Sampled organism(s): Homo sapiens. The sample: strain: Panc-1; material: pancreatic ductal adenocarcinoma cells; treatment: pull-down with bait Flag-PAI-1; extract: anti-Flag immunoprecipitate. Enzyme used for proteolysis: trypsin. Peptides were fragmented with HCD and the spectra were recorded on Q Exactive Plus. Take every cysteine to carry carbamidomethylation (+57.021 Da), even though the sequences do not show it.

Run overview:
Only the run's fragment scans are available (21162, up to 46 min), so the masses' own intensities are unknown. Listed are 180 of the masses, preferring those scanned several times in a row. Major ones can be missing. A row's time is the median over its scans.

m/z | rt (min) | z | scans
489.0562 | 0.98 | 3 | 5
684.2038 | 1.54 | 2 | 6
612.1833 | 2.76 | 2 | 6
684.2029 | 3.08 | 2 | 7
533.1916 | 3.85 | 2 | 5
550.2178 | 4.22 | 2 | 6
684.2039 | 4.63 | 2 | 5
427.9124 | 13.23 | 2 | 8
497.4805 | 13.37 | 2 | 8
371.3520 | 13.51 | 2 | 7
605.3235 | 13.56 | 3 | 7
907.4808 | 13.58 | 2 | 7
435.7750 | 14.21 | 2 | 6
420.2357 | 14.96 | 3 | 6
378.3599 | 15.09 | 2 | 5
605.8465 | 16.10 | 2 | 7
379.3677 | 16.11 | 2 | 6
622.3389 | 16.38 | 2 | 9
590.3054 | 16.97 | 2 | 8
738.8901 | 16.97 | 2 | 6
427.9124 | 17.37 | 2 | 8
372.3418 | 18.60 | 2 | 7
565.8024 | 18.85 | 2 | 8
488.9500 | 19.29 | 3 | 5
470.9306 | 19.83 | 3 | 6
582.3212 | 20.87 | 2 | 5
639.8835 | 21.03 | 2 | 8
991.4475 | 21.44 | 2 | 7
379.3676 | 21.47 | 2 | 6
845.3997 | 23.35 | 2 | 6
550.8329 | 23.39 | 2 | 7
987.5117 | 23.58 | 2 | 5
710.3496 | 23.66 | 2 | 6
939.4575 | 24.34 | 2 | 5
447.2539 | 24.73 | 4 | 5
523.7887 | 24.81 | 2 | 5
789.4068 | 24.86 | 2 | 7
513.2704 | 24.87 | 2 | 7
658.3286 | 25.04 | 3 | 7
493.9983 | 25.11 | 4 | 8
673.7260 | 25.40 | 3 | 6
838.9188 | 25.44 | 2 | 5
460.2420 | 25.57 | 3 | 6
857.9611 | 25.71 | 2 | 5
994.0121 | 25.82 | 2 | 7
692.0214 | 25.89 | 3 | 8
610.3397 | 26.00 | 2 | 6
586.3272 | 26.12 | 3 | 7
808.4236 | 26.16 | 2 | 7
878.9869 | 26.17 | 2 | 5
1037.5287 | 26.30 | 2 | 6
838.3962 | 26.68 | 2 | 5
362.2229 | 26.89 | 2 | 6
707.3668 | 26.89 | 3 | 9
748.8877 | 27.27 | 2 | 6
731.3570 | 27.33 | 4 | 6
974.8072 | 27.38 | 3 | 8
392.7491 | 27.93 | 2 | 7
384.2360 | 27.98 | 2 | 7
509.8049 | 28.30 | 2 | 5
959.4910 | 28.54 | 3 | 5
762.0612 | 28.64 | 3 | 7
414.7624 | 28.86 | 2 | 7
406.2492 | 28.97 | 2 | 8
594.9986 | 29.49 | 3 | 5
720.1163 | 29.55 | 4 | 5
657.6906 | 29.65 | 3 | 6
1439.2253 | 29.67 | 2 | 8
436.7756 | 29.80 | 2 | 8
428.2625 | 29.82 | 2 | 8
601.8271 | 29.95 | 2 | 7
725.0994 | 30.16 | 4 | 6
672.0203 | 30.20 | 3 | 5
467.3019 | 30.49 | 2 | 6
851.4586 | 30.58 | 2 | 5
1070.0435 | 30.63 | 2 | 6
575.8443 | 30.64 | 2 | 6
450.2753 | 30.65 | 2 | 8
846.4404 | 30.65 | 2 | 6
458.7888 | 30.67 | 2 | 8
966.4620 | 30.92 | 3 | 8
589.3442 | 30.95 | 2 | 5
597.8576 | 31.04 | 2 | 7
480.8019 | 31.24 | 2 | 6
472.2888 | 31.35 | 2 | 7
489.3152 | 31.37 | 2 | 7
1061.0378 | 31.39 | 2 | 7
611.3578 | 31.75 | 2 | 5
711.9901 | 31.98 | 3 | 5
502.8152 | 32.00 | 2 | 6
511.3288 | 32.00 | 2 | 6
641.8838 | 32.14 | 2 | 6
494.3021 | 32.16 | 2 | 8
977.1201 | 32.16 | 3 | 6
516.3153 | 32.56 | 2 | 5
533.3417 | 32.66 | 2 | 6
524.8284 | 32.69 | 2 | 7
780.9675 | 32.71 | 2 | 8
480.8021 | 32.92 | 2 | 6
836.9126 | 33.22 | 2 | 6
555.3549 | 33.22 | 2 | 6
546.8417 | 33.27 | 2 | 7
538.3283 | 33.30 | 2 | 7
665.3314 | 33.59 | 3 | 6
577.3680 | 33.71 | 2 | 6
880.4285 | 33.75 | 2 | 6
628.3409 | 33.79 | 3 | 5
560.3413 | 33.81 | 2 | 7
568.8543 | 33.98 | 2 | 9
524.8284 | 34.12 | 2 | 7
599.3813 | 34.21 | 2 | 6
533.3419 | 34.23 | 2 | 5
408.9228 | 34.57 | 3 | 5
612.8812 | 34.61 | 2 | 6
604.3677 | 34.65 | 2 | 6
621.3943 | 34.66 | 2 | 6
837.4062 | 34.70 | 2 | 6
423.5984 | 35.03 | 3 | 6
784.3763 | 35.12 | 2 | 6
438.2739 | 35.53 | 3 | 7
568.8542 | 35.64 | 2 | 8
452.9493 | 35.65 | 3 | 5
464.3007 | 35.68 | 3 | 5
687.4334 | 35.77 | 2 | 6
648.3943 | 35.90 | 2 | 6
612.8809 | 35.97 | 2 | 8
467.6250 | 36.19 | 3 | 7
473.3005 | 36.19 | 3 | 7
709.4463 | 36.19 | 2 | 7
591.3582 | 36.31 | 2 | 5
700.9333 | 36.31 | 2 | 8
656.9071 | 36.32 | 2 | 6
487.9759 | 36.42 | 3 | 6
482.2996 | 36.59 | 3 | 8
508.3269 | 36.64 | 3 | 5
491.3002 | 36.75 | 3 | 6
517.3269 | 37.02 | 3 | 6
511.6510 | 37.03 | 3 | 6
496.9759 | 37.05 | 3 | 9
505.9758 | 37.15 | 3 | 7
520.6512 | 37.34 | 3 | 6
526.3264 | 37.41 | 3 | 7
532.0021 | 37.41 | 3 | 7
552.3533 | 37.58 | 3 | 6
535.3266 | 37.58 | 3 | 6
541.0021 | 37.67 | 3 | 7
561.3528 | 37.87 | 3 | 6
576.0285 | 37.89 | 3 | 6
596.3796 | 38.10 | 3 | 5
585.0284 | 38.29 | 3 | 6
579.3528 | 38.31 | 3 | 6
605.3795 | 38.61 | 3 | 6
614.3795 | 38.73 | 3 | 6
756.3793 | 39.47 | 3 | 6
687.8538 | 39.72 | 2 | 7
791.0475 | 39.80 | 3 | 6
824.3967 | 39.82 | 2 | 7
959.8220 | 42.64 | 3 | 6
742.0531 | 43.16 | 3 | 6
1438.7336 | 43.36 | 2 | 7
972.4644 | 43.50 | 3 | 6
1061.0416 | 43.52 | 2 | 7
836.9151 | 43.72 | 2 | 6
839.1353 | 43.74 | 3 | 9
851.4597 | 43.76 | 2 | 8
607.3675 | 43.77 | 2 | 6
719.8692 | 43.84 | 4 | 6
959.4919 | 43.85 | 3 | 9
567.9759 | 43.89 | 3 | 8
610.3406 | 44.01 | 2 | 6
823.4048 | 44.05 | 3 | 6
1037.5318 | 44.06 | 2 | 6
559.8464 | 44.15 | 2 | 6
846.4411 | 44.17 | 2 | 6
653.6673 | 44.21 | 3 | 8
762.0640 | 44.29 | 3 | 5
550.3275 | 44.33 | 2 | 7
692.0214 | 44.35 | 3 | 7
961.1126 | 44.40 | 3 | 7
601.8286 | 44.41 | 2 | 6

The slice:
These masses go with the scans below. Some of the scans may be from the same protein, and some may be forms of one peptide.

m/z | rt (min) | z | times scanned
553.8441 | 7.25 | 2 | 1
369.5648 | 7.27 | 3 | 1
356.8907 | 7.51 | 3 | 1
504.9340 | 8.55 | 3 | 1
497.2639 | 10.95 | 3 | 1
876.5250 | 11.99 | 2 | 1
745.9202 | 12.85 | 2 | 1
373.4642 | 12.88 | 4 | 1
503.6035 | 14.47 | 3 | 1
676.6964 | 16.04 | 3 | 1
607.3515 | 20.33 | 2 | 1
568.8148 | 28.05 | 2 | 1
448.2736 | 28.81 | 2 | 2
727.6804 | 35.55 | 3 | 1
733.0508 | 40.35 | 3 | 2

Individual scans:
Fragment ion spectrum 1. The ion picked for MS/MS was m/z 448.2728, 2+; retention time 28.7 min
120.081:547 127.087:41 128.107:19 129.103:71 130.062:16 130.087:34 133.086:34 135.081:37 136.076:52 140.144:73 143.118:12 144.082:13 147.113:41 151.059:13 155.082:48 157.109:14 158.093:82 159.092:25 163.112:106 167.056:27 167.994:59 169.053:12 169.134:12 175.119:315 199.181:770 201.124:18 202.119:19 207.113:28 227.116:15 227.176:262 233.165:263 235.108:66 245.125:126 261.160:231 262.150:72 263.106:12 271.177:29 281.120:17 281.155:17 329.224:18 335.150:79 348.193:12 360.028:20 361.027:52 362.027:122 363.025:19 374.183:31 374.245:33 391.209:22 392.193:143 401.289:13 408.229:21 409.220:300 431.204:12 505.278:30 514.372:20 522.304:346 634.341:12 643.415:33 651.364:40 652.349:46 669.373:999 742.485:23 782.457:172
Peak identities: y5 669.37, a2 199.18, F immonium 120.08, y4 522.30, y1 175.12, y3 409.22, int(LF-CO) 233.17, b2 227.18, int(LF) 261.16, y6 782.46, y3-NH3 392.19, y2-NH3 245.13, y1-NH3 158.09, y2 262.15, int(FS) 235.11, y5-NH3 652.35, y5-H2O 651.36, b3 374.25, y4-NH3 505.28, int(FS-CO) 207.11, y3-H2O 391.21, int(FLF) 408.23, y1-H2O 157.11, int(LFS) 348.19
Ranking: {"LLFLFSR": 0.99}
From: Pleckstrin homology domain-containing family G member 2 (PLEKHG2, Q9H7P9)

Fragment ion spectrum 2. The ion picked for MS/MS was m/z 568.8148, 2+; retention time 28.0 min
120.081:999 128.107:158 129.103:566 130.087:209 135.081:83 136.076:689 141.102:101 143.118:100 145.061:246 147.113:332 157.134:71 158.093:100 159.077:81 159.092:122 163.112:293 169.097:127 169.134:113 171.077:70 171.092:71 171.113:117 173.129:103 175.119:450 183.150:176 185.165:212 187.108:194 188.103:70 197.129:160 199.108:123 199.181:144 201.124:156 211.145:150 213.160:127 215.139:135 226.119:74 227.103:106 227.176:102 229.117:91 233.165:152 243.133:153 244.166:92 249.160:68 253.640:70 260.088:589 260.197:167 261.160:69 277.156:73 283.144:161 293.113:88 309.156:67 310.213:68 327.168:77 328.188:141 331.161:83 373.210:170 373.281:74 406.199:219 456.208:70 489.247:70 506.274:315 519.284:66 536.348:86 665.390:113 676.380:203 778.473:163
Peak identities: Y immonium 136.08, b3 260.09, y1-H2O 129.10, y1 147.11, b2 145.06, int(IEY) 406.20, y1-NH3 130.09, y2 260.20, y6 778.47, int(DVI) 328.19, y5 665.39, y4 536.35, y3 373.28, int(IEYL) 519.28
Ranking: {"SGDVIEYLLK": 0.99}
From: Valine--tRNA ligase, mitochondrial (VARS2, Q5ST30)

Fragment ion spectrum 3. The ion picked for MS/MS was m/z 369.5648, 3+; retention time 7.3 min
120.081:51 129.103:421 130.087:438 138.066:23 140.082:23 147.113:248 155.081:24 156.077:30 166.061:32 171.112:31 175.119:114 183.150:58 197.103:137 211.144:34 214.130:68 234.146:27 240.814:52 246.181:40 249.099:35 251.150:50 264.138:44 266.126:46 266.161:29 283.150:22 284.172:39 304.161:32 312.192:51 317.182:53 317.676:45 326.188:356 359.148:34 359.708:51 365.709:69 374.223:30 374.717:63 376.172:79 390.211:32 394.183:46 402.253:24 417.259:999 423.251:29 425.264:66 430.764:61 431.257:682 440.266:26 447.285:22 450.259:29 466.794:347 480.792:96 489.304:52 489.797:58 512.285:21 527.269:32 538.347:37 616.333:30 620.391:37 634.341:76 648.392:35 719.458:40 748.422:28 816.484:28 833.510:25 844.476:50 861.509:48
Peak identities: b8²⁺ 431.26, y1-NH3 130.09, y1-H2O 129.10, b6²⁺ 326.19, y1 147.11, b2-NH3 197.10, b9²⁺ 480.79, b6-NH3 634.34, b7-H2O²⁺ 365.71, b2 214.13, b7²⁺ 374.72, int(PL-CO) 183.15, b6-H2O²⁺ 317.18, y6-NH3²⁺ 312.19, b8-NH3 844.48, b8 861.51, b6-NH3²⁺ 317.68, y2 246.18, int(PL) 211.14, b4-NH3 450.26, b7 748.42, b4²⁺ 234.15, a8 833.51, y8²⁺ 447.29
Ranking: {"GRPRPSPLVK": 0.99}
From: Inverted formin-2 (INF2, Q27J81)

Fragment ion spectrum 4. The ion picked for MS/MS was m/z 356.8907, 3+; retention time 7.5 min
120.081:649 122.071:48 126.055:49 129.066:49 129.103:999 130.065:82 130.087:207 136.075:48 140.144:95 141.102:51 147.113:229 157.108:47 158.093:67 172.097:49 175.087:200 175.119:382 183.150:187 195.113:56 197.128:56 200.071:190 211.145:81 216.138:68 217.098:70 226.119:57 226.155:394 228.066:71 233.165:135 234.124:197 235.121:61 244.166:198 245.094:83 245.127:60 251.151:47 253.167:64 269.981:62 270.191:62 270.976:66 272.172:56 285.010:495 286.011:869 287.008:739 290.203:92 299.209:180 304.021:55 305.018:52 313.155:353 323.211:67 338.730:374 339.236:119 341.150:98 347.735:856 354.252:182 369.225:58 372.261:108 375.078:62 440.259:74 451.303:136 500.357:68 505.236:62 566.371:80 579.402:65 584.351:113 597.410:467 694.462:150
Peak identities: y1-H2O 129.10, y6²⁺ 347.74, F immonium 120.08, y5 597.41, y2-H2O 226.16, y1 147.11, y1-NH3 130.09, y2 244.17, a2 234.12, y3-H2O 354.25, y5²⁺ 299.21, y6 694.46, int(PPKK) 451.30, y3 372.26, b2-NH3 245.09, y4 500.36, int(PPK) 323.21
Ranking: {"NFIPPKKPK": 0.99}
From: Plasma membrane calcium-transporting ATPase 1 (ATP2B1, P20020) (or a close relative)

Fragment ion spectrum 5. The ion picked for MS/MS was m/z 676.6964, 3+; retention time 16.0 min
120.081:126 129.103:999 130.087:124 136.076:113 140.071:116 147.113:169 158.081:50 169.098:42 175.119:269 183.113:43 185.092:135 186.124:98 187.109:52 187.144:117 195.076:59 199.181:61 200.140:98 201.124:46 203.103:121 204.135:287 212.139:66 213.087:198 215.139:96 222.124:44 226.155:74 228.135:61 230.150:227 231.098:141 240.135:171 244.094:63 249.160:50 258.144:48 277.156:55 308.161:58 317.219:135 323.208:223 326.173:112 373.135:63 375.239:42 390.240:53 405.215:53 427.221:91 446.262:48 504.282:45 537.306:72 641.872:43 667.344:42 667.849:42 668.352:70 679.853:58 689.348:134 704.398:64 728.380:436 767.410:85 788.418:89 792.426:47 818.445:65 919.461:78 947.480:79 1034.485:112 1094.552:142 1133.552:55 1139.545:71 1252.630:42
Peak identities: y1-H2O 129.10, y13²⁺ 728.38, y2 204.14, int(KPP) 323.21, b2-H2O 213.09, y1 147.11, b2 231.10, y3 317.22, y6 689.35, y1-NH3 130.09, a2 203.10, b3-H2O 326.17, y9 1034.49, y2-H2O 186.12, b4-H2O 427.22, y7 788.42, y8 919.46, int(PPKVD) 537.31, int(NEE) 373.14, y12²⁺ 679.85, y10 1133.55, y2-NH3 187.11, y4 446.26, y14²⁺ 792.43
Ranking: {"ETITKPPKVDMVNEEIGK": 0.99}
From: Elongation factor-like GTPase 1 (EFL1, Q7Z2Z2)

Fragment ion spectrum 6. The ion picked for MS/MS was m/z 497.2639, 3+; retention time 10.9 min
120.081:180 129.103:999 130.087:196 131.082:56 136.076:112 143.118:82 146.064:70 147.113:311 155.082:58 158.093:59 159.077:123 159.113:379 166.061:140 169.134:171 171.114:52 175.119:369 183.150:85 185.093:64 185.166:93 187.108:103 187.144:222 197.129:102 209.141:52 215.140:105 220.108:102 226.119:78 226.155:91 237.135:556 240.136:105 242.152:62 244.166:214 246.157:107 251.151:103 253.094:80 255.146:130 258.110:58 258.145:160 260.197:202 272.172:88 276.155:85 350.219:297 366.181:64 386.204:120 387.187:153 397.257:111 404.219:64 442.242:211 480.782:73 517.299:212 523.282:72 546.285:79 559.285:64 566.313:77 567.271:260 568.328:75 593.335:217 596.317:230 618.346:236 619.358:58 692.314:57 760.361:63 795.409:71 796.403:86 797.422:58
Peak identities: y1-H2O 129.10, y1 147.11, b11²⁺ 567.27, b6 596.32, y2 244.17, b4 442.24, y1-NH3 130.09, y2-H2O 226.16, a2 143.12, y7 797.42, b2 171.11
Ranking: {"GLRDPGPSTHDIPK": 0.99}
From: Pleckstrin homology domain-containing family G member 2 (PLEKHG2, Q9H7P9)

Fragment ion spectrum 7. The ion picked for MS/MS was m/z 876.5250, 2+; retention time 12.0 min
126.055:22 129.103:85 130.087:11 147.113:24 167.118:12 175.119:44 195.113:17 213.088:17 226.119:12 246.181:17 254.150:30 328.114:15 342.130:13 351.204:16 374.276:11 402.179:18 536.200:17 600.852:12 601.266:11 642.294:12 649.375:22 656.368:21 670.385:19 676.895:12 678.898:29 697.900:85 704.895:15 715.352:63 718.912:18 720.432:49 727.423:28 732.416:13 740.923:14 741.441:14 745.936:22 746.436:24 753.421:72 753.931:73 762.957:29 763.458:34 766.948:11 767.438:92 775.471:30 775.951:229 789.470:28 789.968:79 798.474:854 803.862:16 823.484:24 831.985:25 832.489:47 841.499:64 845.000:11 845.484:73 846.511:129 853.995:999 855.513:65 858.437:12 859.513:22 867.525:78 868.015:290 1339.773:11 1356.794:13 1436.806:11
Peak identities: -
Ranking: no peptide assigned

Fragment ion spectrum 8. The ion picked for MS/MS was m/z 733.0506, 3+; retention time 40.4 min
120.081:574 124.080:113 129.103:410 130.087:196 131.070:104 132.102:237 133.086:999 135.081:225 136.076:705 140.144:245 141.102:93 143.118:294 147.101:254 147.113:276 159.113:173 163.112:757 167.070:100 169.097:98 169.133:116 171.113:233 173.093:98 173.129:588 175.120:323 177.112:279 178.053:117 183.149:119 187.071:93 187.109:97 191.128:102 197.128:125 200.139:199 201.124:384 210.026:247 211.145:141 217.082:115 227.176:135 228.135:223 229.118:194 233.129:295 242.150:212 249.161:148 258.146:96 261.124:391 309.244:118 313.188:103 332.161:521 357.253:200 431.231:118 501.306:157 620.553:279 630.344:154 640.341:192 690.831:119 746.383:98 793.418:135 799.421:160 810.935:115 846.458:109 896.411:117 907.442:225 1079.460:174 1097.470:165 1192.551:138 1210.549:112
Peak identities: -
Ranking: none found

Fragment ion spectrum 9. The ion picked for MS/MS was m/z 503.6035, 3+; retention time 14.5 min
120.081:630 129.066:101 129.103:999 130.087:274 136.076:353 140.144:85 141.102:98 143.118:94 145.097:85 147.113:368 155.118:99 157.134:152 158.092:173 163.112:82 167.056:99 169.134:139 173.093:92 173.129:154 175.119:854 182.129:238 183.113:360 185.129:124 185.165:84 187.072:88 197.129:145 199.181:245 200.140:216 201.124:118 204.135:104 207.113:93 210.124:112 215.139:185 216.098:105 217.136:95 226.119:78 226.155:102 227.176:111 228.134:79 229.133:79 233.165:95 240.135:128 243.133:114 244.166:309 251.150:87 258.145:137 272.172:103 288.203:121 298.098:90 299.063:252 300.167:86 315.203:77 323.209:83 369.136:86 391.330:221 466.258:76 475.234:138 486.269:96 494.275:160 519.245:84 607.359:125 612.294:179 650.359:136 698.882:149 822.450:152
Peak identities: y1-H2O 129.10, y1 147.11, y2 244.17, y1-NH3 130.09, a2 200.14, y5 612.29, y4 475.23, b2-H2O 210.12, y2-H2O 226.16, y9-H2O²⁺ 519.25, b3-H2O 323.21, b2 228.13, y3 315.20
Ranking: {"QVLLENSLHCAPK": 0.99}
From: Pleckstrin homology domain-containing family G member 2 (PLEKHG2, Q9H7P9)

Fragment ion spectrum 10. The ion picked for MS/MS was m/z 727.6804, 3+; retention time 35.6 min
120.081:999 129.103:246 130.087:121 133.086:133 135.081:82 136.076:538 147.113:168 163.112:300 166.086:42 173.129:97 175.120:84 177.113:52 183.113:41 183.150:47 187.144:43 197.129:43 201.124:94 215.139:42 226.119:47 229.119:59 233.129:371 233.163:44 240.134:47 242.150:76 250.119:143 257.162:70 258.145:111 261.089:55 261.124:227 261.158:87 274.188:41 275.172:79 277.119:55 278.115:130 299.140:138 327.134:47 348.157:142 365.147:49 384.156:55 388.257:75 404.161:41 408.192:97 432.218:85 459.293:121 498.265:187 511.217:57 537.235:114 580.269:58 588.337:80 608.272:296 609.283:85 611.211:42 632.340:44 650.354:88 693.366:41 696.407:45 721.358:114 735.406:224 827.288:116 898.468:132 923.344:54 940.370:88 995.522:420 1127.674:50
Peak identities: F immonium 120.08, Y immonium 136.08, y8 995.52, int(PY-CO) 233.13, int(PYFEA) 608.27, y1-H2O 129.10, int(PY) 261.12, y6 735.41, y8²⁺ 498.27, y1 147.11, int(NY-CO) 250.12, int(FEA) 348.16, y7 898.47, int(NY) 278.12, y1-NH3 130.09, y4 459.29, b7 827.29, int(PYFEAI) 721.36, int(PYFE) 537.24, y2-NH3 258.15, int(PYF) 408.19, int(DL-CO) 201.12, b8 940.37, int(LF) 261.16, y5 588.34, y2 275.17, int(IQ) 242.15, y3 388.26, y2-H2O 257.16, int(DL) 229.12, int(YFEA) 511.22, int(FE) 277.12, b8-NH3 923.34, int(SNY) 365.15, int(LF-CO) 233.16, int(VP) 197.13, b5 611.21
Ranking: {"MSNYDTDLFVPYFEAIQK": 0.99}
From: Alanine--tRNA ligase, cytoplasmic (AARS1, P49588)

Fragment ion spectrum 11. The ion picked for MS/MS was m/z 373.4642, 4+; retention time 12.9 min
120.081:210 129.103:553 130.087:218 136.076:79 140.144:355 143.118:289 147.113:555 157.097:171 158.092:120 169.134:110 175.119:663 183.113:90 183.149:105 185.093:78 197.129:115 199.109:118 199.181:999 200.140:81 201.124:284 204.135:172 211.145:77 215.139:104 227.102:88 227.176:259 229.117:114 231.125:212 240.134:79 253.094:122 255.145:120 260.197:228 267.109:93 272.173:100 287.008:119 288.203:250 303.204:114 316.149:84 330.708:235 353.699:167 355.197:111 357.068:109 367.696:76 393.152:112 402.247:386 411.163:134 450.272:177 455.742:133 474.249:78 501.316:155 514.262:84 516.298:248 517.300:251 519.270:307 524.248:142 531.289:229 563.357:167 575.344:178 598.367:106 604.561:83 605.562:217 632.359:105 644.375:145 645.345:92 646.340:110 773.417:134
Peak identities: a2 199.18, y1 175.12, y3 402.25, b2 227.18, y2 288.20, y4 531.29, b5-H2O 563.36, y5 644.38, int(EKHE) 524.25, y6 773.42, y7²⁺ 455.74, y1-NH3 158.09, int(PEK) 355.20, y4-NH3 514.26
Ranking: {"LLPEKHEIENLR": 0.99}
From: Inverted formin-2 (INF2, Q27J81)

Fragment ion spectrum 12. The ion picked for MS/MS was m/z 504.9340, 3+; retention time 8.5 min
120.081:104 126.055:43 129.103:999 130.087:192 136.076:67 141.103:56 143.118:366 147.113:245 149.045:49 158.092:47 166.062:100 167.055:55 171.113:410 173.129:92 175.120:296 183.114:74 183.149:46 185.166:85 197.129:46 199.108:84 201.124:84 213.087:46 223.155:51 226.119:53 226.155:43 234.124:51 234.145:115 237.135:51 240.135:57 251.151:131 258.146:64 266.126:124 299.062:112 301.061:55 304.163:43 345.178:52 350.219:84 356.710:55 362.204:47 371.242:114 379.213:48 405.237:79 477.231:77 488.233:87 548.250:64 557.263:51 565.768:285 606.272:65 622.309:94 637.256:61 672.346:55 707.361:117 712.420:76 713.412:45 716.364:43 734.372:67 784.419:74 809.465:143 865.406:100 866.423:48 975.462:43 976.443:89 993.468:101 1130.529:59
Peak identities: y1-H2O 129.10, b2 171.11, a2 143.12, y9²⁺ 565.77, y1 147.11, y1-NH3 130.09, y12²⁺ 707.36, y2 234.15, y8 993.47, y7 865.41, y10²⁺ 622.31, y8-NH3 976.44, y8-H2O²⁺ 488.23, int(VIH) 350.22, y4 477.23, y6 734.37, y5 606.27, y9 1130.53, y3-NH3 345.18, int(IHQ) 379.21, y3 362.20, y8-H2O 975.46, y6-H2O 716.36
Ranking: {"VAVIHQMKEDQSK": 0.99}
From: Elongation factor-like GTPase 1 (EFL1, Q7Z2Z2)

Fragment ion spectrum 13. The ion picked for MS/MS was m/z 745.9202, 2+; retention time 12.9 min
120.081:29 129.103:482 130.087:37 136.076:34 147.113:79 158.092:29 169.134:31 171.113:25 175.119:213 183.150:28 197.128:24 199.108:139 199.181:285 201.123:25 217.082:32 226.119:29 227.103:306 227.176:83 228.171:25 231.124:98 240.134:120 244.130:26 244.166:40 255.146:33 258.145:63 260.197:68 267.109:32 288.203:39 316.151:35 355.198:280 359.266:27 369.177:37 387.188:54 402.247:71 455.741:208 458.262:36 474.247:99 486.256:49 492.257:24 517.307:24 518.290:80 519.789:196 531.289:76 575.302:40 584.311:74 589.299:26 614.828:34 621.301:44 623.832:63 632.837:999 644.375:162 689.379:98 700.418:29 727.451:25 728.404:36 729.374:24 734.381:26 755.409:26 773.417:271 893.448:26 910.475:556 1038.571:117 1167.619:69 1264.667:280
Same neutral mass as scan 11, at another charge and at about the same time. The peaks in common include scan 11's b2, y1, y2, y3, y4, y5, y6 and y7²⁺.
Peak identities: y10²⁺ 632.84, y7 910.48, int(PE) 227.10, a2 199.18, y10 1264.67, int(PEK) 355.20, y6 773.42, y1 175.12, y7²⁺ 455.74, y8²⁺ 519.79, y5 644.38, int(PE-CO) 199.11, int(EK-H2O) 240.13, y8 1038.57, y11²⁺ 689.38, b2 227.18, y4 531.29, y9²⁺ 584.31, y3 402.25, y9 1167.62, y10-H2O²⁺ 623.83, int(EK) 258.15, int(PEKHE) 621.30, y9-H2O²⁺ 575.30, y2 288.20, int(HE) 267.11, y1-NH3 158.09, b6-H2O 700.42, y6-H2O 755.41, int(PEKHEI) 734.38, y7-NH3 893.45, int(PEKH) 492.26
Ranking: {"LLPEKHEIENLR": 0.99}
From: Inverted formin-2 (INF2, Q27J81)

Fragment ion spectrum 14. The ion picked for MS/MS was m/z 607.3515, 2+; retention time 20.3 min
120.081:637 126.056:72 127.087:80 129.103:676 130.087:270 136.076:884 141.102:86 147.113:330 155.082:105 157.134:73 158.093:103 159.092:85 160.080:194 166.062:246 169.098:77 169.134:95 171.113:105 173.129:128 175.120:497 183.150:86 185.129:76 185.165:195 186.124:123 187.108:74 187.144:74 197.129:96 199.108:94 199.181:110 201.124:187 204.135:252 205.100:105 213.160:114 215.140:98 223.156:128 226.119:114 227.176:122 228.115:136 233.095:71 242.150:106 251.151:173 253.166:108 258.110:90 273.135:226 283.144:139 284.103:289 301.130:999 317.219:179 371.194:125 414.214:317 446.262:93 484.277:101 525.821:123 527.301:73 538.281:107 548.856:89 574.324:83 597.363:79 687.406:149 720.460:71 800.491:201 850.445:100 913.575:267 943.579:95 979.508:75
Peak identities: b2 301.13, Y immonium 136.08, y1-H2O 129.10, y1 147.11, b3 414.21, y1-NH3 130.09, y8 913.58, y2 204.14, a2 273.14, y7 800.49, y3 317.22, y6 687.41, int(LQE) 371.19, y9²⁺ 525.82, y2-H2O 186.12, int(LLQE) 484.28, y4 446.26, y5 574.32, y2-NH3 187.11, b4 527.30
Ranking: {"YHLLLQELGK": 0.99}
From: Pleckstrin homology domain-containing family G member 2 (PLEKHG2, Q9H7P9)

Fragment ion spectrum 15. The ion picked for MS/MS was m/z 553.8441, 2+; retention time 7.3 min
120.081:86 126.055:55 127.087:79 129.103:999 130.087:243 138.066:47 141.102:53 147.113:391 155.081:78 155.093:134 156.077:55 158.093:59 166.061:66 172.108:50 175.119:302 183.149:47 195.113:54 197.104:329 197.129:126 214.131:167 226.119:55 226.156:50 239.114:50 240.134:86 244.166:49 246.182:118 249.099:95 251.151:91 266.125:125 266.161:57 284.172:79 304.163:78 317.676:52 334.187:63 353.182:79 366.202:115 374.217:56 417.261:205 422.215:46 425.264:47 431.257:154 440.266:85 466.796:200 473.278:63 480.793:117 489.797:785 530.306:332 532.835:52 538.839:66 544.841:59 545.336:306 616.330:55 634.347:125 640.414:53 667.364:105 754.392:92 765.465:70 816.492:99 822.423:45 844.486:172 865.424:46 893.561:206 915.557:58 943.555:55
The same neutral mass as scan 3, at another charge and at about the same time. Shared peaks include scan 3's b2, b8²⁺, b9²⁺, y1 and y2.
Peak identities: y1-H2O 129.10, y1 147.11, b2-NH3 197.10, precursor-NH3²⁺ 545.34, y1-NH3 130.09, y8 893.56, b8-NH3 844.49, b2 214.13, b8²⁺ 431.26, b6-NH3 634.35, y2 246.18, b9²⁺ 480.79, b7-NH3²⁺ 366.20, precursor-H2O²⁺ 544.84, b9-NH3 943.56, b6-NH3²⁺ 317.68
Ranking: {"GRPRPSPLVK": 0.90}
From: Inverted formin-2 (INF2, Q27J81)

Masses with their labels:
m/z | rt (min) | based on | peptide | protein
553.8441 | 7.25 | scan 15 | GRPRPSPLVK | INF2
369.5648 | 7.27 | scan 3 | GRPRPSPLVK | INF2
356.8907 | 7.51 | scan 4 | NFIPPKKPK | ATP2B1 (or a close relative)
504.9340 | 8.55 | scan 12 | VAVIHQMKEDQSK | EFL1
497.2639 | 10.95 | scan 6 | GLRDPGPSTHDIPK | PLEKHG2
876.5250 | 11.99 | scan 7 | unassigned | -
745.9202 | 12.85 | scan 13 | LLPEKHEIENLR | INF2
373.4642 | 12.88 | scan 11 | LLPEKHEIENLR | INF2
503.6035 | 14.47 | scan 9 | QVLLENSLHCAPK | PLEKHG2
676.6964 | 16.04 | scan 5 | ETITKPPKVDMVNEEIGK | EFL1
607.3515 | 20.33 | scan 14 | YHLLLQELGK | PLEKHG2
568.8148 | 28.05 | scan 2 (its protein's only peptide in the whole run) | SGDVIEYLLK | VARS2 (rests on one peptide)
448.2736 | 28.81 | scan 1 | LLFLFSR | PLEKHG2
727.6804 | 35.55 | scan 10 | MSNYDTDLFVPYFEAIQK | AARS1
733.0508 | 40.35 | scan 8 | unassigned | -

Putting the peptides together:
- Scans 1, 6, 9 and 14: 4 peptides of Pleckstrin homology domain-containing family G member 2 (PLEKHG2, Q9H7P9). These scans cover residues 243-252, 336-342, 424-436 and 554-567 of its 1386 residues.
- Scans 3, 11, 13 and 15: 2 peptides of Inverted formin-2 (INF2, Q27J81). These scans cover residues 346-355 and 678-689 of its 1249 residues.
- Scans 5 and 12: 2 peptides of Elongation factor-like GTPase 1 (EFL1, Q7Z2Z2). These scans cover residues 694-711 and 715-727 of its 1120 residues.